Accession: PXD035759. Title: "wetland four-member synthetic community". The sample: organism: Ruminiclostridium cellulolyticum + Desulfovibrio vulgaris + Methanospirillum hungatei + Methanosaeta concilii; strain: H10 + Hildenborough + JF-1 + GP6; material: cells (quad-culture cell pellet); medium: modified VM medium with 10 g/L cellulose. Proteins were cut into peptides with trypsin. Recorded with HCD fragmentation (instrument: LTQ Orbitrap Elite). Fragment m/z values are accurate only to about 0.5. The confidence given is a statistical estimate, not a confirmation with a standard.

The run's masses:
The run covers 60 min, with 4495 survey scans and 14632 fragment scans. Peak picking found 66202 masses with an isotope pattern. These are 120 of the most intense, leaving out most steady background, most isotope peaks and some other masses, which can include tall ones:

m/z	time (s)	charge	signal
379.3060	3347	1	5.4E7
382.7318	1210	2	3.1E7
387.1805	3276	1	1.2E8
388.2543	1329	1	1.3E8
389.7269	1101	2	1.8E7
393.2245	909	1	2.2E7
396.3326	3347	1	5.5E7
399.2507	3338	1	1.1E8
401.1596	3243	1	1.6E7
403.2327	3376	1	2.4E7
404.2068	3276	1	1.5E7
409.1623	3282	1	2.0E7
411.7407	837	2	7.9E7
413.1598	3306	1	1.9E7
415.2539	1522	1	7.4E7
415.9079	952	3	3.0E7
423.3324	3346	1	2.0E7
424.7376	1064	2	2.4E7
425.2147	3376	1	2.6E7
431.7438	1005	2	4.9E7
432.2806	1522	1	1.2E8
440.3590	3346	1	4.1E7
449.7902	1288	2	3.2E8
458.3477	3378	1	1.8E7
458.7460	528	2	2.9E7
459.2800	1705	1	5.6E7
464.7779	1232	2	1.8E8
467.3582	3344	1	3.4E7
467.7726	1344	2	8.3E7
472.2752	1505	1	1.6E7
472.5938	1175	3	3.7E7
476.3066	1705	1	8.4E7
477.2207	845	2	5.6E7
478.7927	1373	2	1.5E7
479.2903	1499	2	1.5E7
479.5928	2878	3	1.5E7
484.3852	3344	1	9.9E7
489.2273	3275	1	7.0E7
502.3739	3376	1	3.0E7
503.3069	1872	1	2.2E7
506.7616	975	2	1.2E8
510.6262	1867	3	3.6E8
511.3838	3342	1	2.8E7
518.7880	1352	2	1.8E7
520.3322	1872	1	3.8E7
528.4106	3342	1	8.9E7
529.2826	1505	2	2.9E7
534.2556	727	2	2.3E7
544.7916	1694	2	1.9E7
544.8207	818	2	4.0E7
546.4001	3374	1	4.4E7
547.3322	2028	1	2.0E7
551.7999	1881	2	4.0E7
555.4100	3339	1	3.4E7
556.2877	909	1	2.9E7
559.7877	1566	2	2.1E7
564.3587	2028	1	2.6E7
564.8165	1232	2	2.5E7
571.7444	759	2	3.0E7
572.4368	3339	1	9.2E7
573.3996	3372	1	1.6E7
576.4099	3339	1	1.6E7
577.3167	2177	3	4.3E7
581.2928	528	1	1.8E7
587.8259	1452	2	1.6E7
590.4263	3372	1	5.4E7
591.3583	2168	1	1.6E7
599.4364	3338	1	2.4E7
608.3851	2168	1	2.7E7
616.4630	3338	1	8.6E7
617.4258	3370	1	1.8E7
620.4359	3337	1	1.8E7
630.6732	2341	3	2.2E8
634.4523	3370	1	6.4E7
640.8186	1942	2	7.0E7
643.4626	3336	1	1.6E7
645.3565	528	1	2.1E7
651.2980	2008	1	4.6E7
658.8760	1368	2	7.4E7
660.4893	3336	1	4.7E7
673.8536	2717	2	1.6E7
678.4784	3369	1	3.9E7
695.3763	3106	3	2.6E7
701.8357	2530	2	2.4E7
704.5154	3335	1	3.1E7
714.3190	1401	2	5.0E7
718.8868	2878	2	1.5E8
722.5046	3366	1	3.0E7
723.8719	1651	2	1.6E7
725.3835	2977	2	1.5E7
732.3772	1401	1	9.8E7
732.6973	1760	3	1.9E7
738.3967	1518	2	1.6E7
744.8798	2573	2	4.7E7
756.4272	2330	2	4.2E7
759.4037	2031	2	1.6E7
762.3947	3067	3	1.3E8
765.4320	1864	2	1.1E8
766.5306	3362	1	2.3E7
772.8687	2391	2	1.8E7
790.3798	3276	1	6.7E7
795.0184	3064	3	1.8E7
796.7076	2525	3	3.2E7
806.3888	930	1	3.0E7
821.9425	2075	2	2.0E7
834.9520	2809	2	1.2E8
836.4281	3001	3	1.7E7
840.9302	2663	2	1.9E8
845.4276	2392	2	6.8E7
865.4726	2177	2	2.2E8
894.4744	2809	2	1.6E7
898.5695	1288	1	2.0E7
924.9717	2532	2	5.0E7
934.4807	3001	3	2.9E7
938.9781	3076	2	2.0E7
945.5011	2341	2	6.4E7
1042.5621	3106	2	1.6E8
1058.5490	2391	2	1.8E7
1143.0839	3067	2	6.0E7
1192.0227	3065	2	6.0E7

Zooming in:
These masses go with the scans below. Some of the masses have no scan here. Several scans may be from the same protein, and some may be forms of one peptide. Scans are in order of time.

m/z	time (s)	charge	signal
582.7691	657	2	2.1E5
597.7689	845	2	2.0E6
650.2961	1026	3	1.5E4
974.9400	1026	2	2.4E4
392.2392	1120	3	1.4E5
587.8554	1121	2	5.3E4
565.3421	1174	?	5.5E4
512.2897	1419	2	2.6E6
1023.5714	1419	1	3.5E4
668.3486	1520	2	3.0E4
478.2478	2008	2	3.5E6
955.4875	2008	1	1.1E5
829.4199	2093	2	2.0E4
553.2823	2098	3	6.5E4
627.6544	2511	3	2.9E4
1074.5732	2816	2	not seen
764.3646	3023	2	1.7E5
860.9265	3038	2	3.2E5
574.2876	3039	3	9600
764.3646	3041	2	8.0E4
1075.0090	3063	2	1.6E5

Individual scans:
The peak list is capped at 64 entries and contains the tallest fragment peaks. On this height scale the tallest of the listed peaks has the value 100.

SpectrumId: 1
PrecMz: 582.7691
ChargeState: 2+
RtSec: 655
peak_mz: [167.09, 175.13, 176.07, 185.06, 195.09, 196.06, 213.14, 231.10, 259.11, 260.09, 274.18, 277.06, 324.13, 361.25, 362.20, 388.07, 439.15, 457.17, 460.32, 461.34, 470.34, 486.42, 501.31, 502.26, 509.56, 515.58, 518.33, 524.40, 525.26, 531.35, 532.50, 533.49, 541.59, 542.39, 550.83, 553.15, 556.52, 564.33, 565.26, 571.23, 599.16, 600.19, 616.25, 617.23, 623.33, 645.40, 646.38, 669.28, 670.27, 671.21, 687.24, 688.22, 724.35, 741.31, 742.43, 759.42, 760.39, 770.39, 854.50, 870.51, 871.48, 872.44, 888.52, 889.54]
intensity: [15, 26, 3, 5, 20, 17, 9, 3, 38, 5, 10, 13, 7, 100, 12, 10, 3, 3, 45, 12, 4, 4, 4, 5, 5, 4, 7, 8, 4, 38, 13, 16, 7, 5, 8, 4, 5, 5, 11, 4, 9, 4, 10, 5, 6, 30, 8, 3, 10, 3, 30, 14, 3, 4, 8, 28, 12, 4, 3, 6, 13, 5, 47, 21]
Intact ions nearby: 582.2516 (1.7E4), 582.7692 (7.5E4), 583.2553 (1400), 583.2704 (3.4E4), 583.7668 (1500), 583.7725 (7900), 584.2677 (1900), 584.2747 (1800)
Annotated peaks: y1 +R (175.13) | y2 +V (274.18) | y3 +S (361.25) | y4 +V (460.32) | y5 +A (531.35) | y6 +N (645.40) | y7 +N (759.42) | y8 +E (888.52) | y9^2 +M(ox) (518.33) | b2 +EM(ox) (277.06) | y7-17 (742.43) | y8-18 (870.51) | y8-17 (871.48) | b2-18 (259.11) | b3-18 (388.07) | b4-18 (502.26) | b5-18 (616.25) | b6-18 (687.24) | y3 iso1 (362.20) | y4 iso1 (461.34) | y5 iso1 (532.50) | y6 iso1 (646.38) | y7 iso1 (760.39) | y8-17 iso1 (872.44) | y8 iso1 (889.54)
Hits:
1. EM(ox)ENNAVSVR (prob. 99%)
From: Threonine--tRNA ligase (thrS, B8I1C9)

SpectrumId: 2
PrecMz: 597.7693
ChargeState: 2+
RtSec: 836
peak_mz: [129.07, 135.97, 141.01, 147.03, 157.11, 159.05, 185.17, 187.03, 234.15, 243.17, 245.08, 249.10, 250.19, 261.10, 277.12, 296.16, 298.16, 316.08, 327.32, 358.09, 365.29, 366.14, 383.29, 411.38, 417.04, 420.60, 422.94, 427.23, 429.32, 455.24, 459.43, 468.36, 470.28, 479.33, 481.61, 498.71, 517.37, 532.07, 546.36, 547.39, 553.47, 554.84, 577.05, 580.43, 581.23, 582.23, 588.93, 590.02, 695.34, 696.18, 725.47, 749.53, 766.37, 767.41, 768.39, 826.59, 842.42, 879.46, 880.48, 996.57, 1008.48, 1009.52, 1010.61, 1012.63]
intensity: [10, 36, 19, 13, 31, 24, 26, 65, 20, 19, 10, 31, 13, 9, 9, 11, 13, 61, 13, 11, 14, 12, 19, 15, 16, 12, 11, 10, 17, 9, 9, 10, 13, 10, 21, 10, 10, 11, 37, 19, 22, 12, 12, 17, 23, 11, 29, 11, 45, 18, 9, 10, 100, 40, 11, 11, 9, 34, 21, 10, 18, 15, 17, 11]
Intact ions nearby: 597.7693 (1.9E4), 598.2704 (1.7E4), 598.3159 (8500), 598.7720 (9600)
Annotated peaks: y1 +K (147.03) | y2 +S (234.15) | y3 +M (365.29) | y5 +SE (581.23) | y6 +N (695.34) | y7 +A (766.37) | y8 +L (879.46) | y9 +E (1008.48) | b2 +AD (187.03) | b3 +E (316.08) | b4 +L (429.32) | y1-18 (129.07) | b3-18 (298.16) | a2 (159.05) | p-18^2 (588.93) | y5 iso1 (582.23) | y6 iso1 (696.18) | y7 iso1 (767.41) | y8 iso1 (880.48)
Hits:
1. ADELANSEMSK (prob. 99%)
From: Nucleoid-associated protein Ccel_0243 (Ccel_0243, B8I550)

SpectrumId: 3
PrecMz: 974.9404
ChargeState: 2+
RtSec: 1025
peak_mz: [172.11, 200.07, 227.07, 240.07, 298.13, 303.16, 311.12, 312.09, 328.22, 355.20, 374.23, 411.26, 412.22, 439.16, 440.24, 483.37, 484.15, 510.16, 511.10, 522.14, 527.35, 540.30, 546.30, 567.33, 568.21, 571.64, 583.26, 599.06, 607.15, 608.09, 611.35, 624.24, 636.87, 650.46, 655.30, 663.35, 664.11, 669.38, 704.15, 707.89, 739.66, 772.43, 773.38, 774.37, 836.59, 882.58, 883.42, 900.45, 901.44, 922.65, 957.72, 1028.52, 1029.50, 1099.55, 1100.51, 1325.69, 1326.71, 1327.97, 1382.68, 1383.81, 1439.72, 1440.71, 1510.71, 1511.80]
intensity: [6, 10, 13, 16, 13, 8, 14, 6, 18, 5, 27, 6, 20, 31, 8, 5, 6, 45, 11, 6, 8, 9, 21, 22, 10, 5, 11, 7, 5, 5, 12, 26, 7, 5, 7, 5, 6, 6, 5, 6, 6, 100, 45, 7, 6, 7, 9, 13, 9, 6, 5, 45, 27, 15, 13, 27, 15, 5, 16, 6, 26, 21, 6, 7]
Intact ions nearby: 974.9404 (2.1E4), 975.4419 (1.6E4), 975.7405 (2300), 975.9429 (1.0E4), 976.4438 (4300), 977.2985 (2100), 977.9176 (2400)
Annotated peaks: y3 +GAR (303.16) | y4 +A (374.23) | y6 +GD (546.30) | y8 +PE (772.43) | y9 +Q (900.45) | y11 +GA (1028.52) | y12 +A (1099.55) | y14 +PE (1325.69) | y14^2 (663.35) | y15 +G (1382.68) | y16 +G (1439.72) | y17 +A (1510.71) | b2 +(pyro)-QQ (240.07) | b3 +A (311.12) | b4 +Q (439.16) | b5 +A (510.16) | b6 +G (567.33) | b7 +G (624.24) | y9-18 (882.58) | y9-17 (883.42) | b7-17 (607.15) | a4 (411.26) | b4 iso1 (440.24) | b5 iso1 (511.10) | b6 iso1 (568.21) | y8 iso1 (773.38) | y9 iso1 (901.44) | y11 iso1 (1029.50) | y12 iso1 (1100.51) | y14 iso1 (1326.71) | y15 iso1 (1383.81) | y16 iso1 (1440.71) | y17 iso1 (1511.80)
Hits:
1. (pyro)-QQAQAGGPEAGAQPEGDAGAR (prob. 99%)
From: Chaperone protein DnaK (dnaK, Q72DW8, Nitratidesulfovibrio vulgaris)

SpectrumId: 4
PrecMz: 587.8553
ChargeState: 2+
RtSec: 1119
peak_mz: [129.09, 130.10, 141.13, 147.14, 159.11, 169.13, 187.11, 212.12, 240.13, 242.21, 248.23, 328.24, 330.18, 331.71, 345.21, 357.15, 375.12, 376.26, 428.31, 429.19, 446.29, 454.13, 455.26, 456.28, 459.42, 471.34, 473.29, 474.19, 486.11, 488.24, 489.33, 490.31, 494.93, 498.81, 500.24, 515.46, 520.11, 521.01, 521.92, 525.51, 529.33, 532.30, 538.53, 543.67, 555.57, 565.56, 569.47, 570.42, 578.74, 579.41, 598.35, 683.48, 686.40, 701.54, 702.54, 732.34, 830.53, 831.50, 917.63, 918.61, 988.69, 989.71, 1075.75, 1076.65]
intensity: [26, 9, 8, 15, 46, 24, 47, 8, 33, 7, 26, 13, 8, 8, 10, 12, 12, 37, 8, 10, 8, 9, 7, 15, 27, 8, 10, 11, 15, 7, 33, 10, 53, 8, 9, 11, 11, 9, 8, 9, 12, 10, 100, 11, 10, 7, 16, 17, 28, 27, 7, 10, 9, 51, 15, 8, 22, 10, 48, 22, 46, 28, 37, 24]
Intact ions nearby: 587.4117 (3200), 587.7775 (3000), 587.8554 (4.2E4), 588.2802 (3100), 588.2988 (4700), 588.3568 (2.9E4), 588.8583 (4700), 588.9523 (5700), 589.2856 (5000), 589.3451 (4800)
Annotated peaks: y1 +K (147.14) | y2 +T (248.23) | y3 +K (376.26) | y4 +I (489.33) | y6 +IV (701.54) | y7 +E (830.53) | y8 +S (917.63) | y8^2 (459.42) | y9 +A (988.69) | y9^2 (494.93) | y10 +S (1075.75) | y10^2 (538.53) | b2 +VS (187.11) | b4 +AS (345.21) | b5 +E (474.19) | b7 +IV (686.40) | y1-18 (129.09) | y4-18 (471.34) | y5-18 (570.42) | y6-18 (683.48) | b2-18 (169.13) | b3-18 (240.13) | b5-18 (456.28) | a2 (159.11) | a5 (446.29) | p-18^2 (578.74) | y4 iso1 (490.31) | y6 iso1 (702.54) | y7 iso1 (831.50) | y8 iso1 (918.61) | y9 iso1 (989.71) | y10 iso1 (1076.65)
Hits:
1. VSASEIVIKTK (prob. 99%)
From: DNA-directed RNA polymerase subunit beta (rpoB, B8I5N2)

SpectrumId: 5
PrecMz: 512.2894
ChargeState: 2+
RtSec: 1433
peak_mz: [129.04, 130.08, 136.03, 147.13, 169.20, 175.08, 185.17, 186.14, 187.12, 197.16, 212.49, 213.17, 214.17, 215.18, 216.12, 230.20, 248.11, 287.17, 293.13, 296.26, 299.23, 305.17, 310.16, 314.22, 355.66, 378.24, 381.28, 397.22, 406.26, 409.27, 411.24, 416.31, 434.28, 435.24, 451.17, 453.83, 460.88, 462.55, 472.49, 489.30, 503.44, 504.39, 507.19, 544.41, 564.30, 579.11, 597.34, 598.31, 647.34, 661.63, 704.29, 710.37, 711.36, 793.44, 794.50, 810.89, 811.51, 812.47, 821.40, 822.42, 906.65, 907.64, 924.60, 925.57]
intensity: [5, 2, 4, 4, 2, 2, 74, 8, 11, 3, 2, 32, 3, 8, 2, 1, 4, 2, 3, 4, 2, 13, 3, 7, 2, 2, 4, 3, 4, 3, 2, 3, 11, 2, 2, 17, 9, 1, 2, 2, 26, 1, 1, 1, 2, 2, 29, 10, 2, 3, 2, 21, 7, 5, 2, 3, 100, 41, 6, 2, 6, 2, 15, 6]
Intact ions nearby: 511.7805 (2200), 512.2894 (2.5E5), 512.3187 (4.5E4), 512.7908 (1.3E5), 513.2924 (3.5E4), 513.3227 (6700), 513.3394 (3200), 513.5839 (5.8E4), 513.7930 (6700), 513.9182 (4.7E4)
Annotated peaks: y1 +K (147.13) | y2 +T (248.11) | y3 +G (305.17) | y4 +E (434.28) | y5 +Y (597.34) | y6 +L (710.37) | y7 +T (811.51) | y7^2 (406.26) | y8 +L (924.60) | b2 +VL (213.17) | b3 +T (314.22) | y1-18 (129.04) | y4-18 (416.31) | y7-18 (793.44) | y8-18 (906.65) | y8-18^2 (453.83) | b3-18 (296.26) | b4-18 (409.27) | a2 (185.17) | p-18^2 (503.44) | immonium Y (136.03) | y4 iso1 (435.24) | y5 iso1 (598.31) | y6 iso1 (711.36) | y7 iso1 (812.47) | y8-18 iso1 (907.64) | y8 iso1 (925.57)
Hits:
1. VLTLYEGTK (prob. 99%)
From: ErfK/YbiS/YcfS/YnhG family protein (Ccel_2590, B8I6S6)

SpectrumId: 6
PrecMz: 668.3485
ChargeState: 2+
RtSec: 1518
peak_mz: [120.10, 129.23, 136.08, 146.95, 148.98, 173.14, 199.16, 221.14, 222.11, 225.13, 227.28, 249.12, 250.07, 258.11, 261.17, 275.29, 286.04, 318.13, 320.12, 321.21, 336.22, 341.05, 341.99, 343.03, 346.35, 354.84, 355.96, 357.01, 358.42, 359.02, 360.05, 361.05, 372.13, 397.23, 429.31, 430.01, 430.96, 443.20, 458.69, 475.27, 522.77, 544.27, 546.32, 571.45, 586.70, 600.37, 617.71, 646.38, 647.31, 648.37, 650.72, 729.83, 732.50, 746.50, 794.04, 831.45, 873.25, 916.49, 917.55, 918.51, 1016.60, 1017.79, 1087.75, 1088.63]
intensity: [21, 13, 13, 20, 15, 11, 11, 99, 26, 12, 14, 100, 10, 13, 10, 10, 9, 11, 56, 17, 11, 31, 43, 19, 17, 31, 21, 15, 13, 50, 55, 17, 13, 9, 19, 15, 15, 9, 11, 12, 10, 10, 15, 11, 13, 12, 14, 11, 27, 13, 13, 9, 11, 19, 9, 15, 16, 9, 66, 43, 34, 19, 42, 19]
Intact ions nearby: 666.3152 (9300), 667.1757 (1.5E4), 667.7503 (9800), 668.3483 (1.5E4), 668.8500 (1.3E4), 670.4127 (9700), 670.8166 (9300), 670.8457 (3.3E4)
Annotated peaks: y1 +K (146.95) | y2 +Q (275.29) | y3 +A (346.35) | y4 +E (475.27) | y5 +A (546.32) | y6 +T (647.31) | y7 +V (746.50) | y9 +GN (917.55) | y10 +V (1016.60) | y11 +A (1087.75) | b2 +TF (249.12) | b3 +A (320.12) | y1-18 (129.23) | y2-17 (258.11) | a2 (221.14) | immonium F (120.10) | y6 iso1 (648.37) | y9 iso1 (918.51) | y10 iso1 (1017.79) | y11 iso1 (1088.63)
Hits:
1. TFAVGNVTAEAQK (prob. 99%)
From: Methionine aminopeptidase (map, B8I801)

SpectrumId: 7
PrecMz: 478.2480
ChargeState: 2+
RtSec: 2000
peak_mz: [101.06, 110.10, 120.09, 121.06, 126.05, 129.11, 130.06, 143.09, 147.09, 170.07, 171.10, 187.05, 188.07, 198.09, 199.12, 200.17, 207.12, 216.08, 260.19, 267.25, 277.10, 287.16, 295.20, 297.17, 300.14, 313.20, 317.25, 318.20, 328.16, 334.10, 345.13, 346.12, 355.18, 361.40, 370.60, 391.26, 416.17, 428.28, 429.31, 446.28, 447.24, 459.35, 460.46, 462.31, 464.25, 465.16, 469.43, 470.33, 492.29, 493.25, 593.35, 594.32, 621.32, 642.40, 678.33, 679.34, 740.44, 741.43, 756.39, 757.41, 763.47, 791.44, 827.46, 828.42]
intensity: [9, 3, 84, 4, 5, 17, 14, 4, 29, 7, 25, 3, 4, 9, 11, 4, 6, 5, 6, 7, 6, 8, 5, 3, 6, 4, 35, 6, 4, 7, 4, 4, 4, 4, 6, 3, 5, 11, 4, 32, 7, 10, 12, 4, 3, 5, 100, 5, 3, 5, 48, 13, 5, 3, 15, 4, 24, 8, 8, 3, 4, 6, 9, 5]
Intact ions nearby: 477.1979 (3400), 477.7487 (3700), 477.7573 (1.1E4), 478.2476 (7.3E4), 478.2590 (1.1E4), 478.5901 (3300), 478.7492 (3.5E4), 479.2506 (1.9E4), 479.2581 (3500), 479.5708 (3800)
Annotated peaks: y1 +K (147.09) | y2 +L (260.19) | y3 +G (317.25) | y4 +E (446.28) | y5 +F (593.35) | y5^2 (297.17) | y6 +F (740.44) | y7 +S (827.46) | b2 +QS (216.08) | y1-18 (129.11) | y4-18 (428.28) | b2-18 (198.09) | b2-17 (199.12) | b3-18 (345.13) | b3-17 (346.12) | b4-18 (492.29) | b4-17 (493.25) | b5-18 (621.32) | b6-18 (678.33) | b7-18 (791.44) | a1 (101.06) | a2 (188.07) | p-18^2 (469.43) | immonium F (120.09) | y4 iso1 (447.24) | y5 iso1 (594.32) | y6 iso1 (741.43) | y7 iso1 (828.42)
Hits:
1. QSFFEGLK (prob. 99%)
From: Methionine aminopeptidase (map, B8I801)

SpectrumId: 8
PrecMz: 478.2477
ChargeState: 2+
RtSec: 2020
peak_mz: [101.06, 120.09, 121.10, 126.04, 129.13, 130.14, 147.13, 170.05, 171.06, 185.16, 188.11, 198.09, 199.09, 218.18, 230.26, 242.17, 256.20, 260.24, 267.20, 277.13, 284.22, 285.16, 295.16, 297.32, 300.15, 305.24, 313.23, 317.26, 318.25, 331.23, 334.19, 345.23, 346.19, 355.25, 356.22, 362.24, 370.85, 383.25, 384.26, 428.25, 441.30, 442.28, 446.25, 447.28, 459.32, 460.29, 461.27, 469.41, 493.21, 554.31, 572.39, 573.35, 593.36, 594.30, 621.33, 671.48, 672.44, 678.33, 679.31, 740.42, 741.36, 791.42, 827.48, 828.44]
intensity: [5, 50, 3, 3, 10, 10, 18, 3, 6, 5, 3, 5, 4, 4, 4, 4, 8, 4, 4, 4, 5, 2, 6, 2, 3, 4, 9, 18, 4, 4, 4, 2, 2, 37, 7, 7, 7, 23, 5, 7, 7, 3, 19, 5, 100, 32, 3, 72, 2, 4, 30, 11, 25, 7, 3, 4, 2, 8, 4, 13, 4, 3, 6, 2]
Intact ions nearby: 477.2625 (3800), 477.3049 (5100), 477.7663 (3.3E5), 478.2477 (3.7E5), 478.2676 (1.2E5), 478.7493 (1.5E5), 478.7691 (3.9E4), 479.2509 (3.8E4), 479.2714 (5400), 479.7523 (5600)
The same precursor as scan 7 and at about the same time. Recurring here: scan 7's y1, y2, y3, y4, y5, y6 and y7.
Annotated peaks: y1 +K (147.13) | y2 +L (260.24) | y3 +G (317.26) | y4 +E (446.25) | y5 +F (593.36) | y6 +F (740.42) | y7 +S (827.48) | y1-18 (129.13) | y2-18 (242.17) | y4-18 (428.25) | b2-18 (198.09) | b3-18 (345.23) | b4-17 (493.21) | b5-18 (621.33) | b6-18 (678.33) | b7-18 (791.42) | a1 (101.06) | a2 (188.11) | p-18^2 (469.41) | immonium F (120.09) | y4 iso1 (447.28) | y5 iso1 (594.30) | y6 iso1 (741.36) | y7 iso1 (828.44)
Hits:
1. QSFFEGLK (prob. 99%)
From: Methionine aminopeptidase (map, B8I801)

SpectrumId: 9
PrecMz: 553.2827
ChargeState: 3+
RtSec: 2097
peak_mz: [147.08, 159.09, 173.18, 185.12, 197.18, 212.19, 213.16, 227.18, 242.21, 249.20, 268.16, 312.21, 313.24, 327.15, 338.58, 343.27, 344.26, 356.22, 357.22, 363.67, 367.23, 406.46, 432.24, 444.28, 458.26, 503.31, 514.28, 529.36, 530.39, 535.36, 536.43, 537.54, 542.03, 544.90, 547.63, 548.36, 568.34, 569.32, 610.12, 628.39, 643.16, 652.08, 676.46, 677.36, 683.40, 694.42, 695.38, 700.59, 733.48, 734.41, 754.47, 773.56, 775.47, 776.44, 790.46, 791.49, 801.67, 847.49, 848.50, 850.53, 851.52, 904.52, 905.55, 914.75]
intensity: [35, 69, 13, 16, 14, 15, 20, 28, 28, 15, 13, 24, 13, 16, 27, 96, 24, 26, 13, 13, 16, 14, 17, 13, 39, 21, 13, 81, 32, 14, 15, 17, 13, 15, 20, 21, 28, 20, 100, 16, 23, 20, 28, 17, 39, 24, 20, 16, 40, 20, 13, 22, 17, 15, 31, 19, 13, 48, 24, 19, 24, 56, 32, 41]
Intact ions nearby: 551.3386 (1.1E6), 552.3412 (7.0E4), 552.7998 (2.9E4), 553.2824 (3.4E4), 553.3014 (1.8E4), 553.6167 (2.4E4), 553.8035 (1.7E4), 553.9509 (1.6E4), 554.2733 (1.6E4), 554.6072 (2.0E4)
Annotated peaks: y1 +K (147.08) | y3 +PV (343.27) | y4 +D (458.26) | y5 +A (529.36) | y6 +F (676.46) | y7 +G (733.48) | y7^2 (367.23) | y8 +G (790.46) | y9 +G (847.49) | y10 +G (904.52) | y13^2 +PDW (652.08) | b2 +LK (242.21) | b3 +N (356.22) | b4^2 +P (227.18) | b5 +D (568.34) | b6 +W (754.47) | b7^2 +G (406.46) | p-18^3 (547.63) | immonium W (159.09) | y5 iso1 (530.39) | y7 iso1 (734.41) | y8 iso1 (791.49) | y9 iso1 (848.50) | y10 iso1 (905.55)
Hits:
1. LKNPDWGGGGFADPVK (prob. 99%)
From: ErfK/YbiS/YcfS/YnhG family protein (Ccel_2590, B8I6S6)

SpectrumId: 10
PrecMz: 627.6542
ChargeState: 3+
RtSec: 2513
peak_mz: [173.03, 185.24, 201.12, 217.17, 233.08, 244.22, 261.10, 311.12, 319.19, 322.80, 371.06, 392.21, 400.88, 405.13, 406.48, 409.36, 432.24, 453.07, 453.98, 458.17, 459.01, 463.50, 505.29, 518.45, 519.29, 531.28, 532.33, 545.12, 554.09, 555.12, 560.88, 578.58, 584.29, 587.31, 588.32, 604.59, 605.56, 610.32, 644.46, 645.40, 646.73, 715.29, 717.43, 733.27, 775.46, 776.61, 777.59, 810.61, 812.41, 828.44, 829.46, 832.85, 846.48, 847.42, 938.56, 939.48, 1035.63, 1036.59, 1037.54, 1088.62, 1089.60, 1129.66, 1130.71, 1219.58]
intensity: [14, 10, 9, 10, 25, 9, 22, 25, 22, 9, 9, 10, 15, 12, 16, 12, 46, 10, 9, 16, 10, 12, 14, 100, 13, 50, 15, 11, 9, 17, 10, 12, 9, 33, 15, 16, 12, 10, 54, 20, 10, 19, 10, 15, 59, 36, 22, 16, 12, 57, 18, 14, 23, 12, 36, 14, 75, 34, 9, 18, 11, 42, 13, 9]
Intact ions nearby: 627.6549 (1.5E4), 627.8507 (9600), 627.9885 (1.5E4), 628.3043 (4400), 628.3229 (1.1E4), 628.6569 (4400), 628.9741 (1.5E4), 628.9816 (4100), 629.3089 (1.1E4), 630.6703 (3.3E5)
Annotated peaks: y3 +GDK (319.19) | y4 +I (432.24) | y5 +V (531.28) | y6 +L (644.46) | y6^2 (322.80) | y7 +M (775.46) | y8 +Y (938.56) | y9 +P (1035.63) | y9^2 (518.45) | b2 +EA (201.12) | b6 (733.27) | b7 +I (846.48) | b9^2 +PY (554.09) | b14^2 (810.61) | b3-18 (311.12) | b4-18 (458.17) | b5-18 (587.31) | b6-18 (715.29) | b7-18 (828.44) | b10-18 (1219.58) | b10-18^2 (610.32) | a2 (173.03) | y5 iso1 (532.33) | b5-18 iso1 (588.32) | y6 iso1 (645.40) | y7 iso1 (776.61) | b7 iso1 (847.42) | y8 iso1 (939.48) | y9 iso1 (1036.59)
Hits:
1. EAQM(ox)EKIPYMLVIGDK (prob. 99%)
From: Threonine--tRNA ligase (thrS, B8I1C9)

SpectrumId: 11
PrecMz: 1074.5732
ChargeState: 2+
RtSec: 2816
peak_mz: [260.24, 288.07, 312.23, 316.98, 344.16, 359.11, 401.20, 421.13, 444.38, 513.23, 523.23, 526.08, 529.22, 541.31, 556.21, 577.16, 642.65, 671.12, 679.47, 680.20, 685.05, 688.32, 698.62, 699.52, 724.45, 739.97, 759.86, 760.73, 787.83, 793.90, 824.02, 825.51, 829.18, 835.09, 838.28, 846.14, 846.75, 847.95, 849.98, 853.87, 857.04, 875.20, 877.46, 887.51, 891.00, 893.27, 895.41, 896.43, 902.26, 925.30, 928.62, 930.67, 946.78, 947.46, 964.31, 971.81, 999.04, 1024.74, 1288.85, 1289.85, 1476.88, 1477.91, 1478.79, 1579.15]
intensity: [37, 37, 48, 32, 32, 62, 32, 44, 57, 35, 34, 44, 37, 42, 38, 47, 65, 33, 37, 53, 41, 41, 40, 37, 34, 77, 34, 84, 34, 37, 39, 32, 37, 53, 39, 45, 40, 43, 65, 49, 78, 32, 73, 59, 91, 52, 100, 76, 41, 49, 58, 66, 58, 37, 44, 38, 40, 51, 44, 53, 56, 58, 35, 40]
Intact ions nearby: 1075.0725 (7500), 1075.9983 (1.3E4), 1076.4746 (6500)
Annotated peaks: no assignments
Hits: unidentified

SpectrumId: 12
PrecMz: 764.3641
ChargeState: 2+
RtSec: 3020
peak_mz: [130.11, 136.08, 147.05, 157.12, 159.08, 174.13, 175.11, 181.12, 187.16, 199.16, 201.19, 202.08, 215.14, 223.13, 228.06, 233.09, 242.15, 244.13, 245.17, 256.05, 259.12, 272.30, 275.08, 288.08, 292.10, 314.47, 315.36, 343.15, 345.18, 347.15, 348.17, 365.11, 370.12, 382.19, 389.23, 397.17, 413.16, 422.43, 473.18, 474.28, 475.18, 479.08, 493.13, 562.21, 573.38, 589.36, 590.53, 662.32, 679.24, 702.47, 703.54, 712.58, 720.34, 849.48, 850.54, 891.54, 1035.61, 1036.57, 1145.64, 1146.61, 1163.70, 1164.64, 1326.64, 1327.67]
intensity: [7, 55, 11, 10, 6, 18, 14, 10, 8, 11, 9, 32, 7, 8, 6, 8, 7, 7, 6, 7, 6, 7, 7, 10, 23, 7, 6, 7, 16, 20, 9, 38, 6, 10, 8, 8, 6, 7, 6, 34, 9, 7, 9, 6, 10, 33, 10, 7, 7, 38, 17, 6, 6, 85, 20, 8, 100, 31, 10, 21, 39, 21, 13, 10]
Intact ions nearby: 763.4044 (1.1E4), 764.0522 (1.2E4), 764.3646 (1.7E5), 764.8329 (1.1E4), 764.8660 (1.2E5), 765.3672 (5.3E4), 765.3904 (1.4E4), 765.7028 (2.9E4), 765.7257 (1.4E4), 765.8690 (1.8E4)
Annotated peaks: y1 +R (175.11) | y2 +L (288.08) | y3 +G (345.18) | y4 +E (474.28) | y5 +D (589.36) | y6 +L (702.47) | y7 +F (849.48) | y8 +W (1035.61) | y9 +Q (1163.70) | y10 +Y (1326.64) | b2 +NS (202.08) | b3 +Y (365.11) | b4 +Q (493.13) | b5 +W (679.24) | y1-18 (157.12) | y9-18 (1145.64) | y9-17 (1146.61) | y9-18^2 (573.38) | b3-18 (347.15) | b5-17 (662.32) | a2 (174.13) | immonium Y (136.08) | immonium W (159.08) | y5 iso1 (590.53) | y6 iso1 (703.54) | y7 iso1 (850.54) | y8 iso1 (1036.57) | y9 iso1 (1164.64) | y10 iso1 (1327.67)
Hits:
1. NSYQWFLDEGLR (prob. 99%)
From: DNA-directed RNA polymerase subunit beta (rpoB, B8I5N2)

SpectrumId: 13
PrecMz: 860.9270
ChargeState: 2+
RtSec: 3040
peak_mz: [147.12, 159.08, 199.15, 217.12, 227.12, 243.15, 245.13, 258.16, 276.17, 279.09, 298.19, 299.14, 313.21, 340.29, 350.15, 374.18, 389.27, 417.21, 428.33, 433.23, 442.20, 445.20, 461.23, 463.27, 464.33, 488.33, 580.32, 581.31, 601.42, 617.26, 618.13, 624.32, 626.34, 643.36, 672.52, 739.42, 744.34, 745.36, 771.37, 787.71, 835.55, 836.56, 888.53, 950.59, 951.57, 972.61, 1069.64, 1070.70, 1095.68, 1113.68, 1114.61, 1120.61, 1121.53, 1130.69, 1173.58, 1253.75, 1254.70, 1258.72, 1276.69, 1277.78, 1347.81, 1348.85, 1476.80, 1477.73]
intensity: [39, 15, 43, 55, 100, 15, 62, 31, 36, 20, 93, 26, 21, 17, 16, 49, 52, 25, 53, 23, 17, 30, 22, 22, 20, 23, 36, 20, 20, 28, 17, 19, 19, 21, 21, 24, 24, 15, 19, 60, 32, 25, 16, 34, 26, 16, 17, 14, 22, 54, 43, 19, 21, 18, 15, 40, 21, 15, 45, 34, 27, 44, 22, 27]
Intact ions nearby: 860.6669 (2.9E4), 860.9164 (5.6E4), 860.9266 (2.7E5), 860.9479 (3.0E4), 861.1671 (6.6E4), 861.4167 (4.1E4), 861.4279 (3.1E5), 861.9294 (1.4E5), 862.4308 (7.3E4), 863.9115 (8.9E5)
Annotated peaks: y1 +K (147.12) | y2 +E (276.17) | y3 +L (389.27) | y4 +V (488.33) | y5 +L (601.42) | y6 +A (672.52) | y7 +Y (835.55) | y8 +D (950.59) | y9 +Y (1113.68) | y10 +Y (1276.69) | y11 +A (1347.81) | y12 +E (1476.80) | y13^2 +P (787.71) | b2 +FP (245.13) | b3 +E (374.18) | b4 +A (445.20) | b6 +YY (771.37) | b9 +DYA (1120.61) | y2-18 (258.16) | y9-18 (1095.68) | y10-18 (1258.72) | b2-18 (227.12) | a2 (217.12) | a4 (417.21) | a5 (580.32) | y8 iso1 (951.57) | y9 iso1 (1114.61) | y10 iso1 (1277.78)
Hits:
1. FPEAYYDYALVLEK (prob. 99%)
From: Tetratricopeptide TPR_2 repeat protein (Ccel_3209, B8I0U3)

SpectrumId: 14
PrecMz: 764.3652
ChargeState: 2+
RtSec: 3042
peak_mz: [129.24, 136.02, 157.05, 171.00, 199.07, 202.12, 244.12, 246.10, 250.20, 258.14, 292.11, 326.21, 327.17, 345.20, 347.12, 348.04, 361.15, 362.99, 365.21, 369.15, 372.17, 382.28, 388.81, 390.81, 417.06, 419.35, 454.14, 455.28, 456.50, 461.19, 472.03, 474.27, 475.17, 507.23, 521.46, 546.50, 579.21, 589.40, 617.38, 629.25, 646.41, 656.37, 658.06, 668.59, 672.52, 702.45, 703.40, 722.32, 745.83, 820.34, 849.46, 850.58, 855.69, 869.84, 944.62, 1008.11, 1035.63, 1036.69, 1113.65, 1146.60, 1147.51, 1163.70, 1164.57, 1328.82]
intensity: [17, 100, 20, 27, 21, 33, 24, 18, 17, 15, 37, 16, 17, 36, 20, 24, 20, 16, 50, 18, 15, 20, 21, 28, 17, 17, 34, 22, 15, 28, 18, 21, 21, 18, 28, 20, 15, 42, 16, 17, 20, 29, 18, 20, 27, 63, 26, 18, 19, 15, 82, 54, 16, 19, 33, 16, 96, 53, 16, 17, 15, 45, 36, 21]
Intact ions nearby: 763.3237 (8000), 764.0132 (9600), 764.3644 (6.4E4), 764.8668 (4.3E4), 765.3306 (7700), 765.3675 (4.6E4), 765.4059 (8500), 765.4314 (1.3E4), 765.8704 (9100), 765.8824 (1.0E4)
The same precursor as scan 12 and at about the same time. Recurring here: scan 12's b3, y3, y4, y5, y6, y7, y8 and y9.
Annotated peaks: y3 +GLR (345.20) | y4 +E (474.27) | y5 +D (589.40) | y6 +L (702.45) | y7 +F (849.46) | y8 +W (1035.63) | y9 +Q (1163.70) | b2 +NS (202.12) | b3 +Y (365.21) | y9-17 (1146.60) | b3-18 (347.12) | b4-18 (475.17) | immonium Y (136.02) | y6 iso1 (703.40) | y7 iso1 (850.58) | y8 iso1 (1036.69) | y9-17 iso1 (1147.51) | y9 iso1 (1164.57)
Hits:
1. NSYQWFLDEGLR (prob. 99%)
From: DNA-directed RNA polymerase subunit beta (rpoB, B8I5N2)

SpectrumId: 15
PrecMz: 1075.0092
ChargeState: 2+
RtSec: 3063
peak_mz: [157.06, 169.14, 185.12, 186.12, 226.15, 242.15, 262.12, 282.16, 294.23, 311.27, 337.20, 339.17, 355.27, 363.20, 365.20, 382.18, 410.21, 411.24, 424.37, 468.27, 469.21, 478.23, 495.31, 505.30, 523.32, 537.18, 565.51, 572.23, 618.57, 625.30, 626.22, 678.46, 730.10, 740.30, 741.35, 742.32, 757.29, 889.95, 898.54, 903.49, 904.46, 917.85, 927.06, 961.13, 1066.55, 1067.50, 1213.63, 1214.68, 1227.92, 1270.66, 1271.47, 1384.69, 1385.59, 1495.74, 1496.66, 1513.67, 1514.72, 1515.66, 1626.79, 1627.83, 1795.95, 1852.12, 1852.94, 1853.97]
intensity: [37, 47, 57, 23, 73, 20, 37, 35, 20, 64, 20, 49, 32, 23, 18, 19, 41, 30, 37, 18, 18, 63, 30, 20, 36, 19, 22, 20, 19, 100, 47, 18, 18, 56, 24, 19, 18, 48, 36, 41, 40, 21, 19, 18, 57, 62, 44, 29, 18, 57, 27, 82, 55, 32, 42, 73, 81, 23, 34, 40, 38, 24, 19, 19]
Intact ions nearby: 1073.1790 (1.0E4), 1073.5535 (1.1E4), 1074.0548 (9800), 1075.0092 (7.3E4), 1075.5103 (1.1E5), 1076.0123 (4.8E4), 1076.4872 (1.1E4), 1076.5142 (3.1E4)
Annotated peaks: y2 +DK (262.12) | y3 +T (363.20) | y4 +D (478.23) | y5 +F (625.30) | y6 +D (740.30) | y7 +Y (903.49) | y9 +FY (1213.63) | y10 +G (1270.66) | y11 +N (1384.69) | y12 +E (1513.67) | y12^2 (757.29) | y13 +I (1626.79) | y16 +GPA (1852.12) | b2 +LA (185.12) | b4 +IG (355.27) | b6 +PA (523.32) | b4-18 (337.20) | b6-18 (505.30) | b7-18 (618.57) | a2 (157.06) | a5 (424.37) | y5 iso1 (626.22) | y6 iso1 (741.35) | y9 iso1 (1214.68) | y10 iso1 (1271.47) | y11 iso1 (1385.59) | y12 iso1 (1514.72) | y13 iso1 (1627.83) | y16 iso1 (1852.94)
Hits:
1. LAIGPAIENGFYYDFDTDK (prob. 99%)
From: Threonine--tRNA ligase (thrS, B8I1C9)

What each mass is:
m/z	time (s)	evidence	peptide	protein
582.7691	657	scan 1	EM(ox)ENNAVSVR	thrS
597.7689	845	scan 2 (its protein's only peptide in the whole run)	ADELANSEMSK	Ccel_0243 (rests on one peptide)
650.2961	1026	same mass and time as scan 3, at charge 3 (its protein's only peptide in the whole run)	(pyro)-QQAQAGGPEAGAQPEGDAGAR	dnaK (rests on one peptide)
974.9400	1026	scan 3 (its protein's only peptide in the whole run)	(pyro)-QQAQAGGPEAGAQPEGDAGAR	dnaK (rests on one peptide)
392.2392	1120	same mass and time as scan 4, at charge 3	VSASEIVIKTK	rpoB
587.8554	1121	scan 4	VSASEIVIKTK	rpoB
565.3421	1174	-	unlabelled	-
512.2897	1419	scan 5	VLTLYEGTK	ErfK/YbiS/YcfS/YnhG family protein (B8I6S6)
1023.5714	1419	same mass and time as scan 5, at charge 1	VLTLYEGTK	ErfK/YbiS/YcfS/YnhG family protein (B8I6S6)
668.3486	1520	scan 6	TFAVGNVTAEAQK	map
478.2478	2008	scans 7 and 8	QSFFEGLK	map
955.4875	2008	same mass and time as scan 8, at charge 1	QSFFEGLK	map
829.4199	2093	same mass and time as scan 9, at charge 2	LKNPDWGGGGFADPVK	ErfK/YbiS/YcfS/YnhG family protein (B8I6S6)
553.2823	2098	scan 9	LKNPDWGGGGFADPVK	ErfK/YbiS/YcfS/YnhG family protein (B8I6S6)
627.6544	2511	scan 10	EAQM(ox)EKIPYMLVIGDK	thrS
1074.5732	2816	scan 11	unlabelled	-
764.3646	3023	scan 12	NSYQWFLDEGLR	rpoB
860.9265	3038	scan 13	FPEAYYDYALVLEK	Tetratricopeptide TPR_2 repeat protein (B8I0U3)
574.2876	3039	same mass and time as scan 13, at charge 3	FPEAYYDYALVLEK	Tetratricopeptide TPR_2 repeat protein (B8I0U3)
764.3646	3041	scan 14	NSYQWFLDEGLR	rpoB
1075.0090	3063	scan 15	LAIGPAIENGFYYDFDTDK	thrS

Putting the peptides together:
- Scans 1, 10 and 15: 3 peptides of Threonine--tRNA ligase (thrS, B8I1C9). These scans cover residues 92-110 and 592-617 of its 645 residues.
- Scans 4, 12 and 14: 2 peptides of DNA-directed RNA polymerase subunit beta (rpoB, B8I5N2). These scans cover residues 33-44 and 704-714 of its 1246 residues.
- Scans 5 and 9: 2 peptides of ErfK/YbiS/YcfS/YnhG family protein (Ccel_2590, B8I6S6). These scans cover residues 172-180 and 207-222 of its 307 residues.
- Scans 6, 7 and 8: 2 peptides of Methionine aminopeptidase (map, B8I801). These scans cover residues 116-128 and 135-142 of its 255 residues.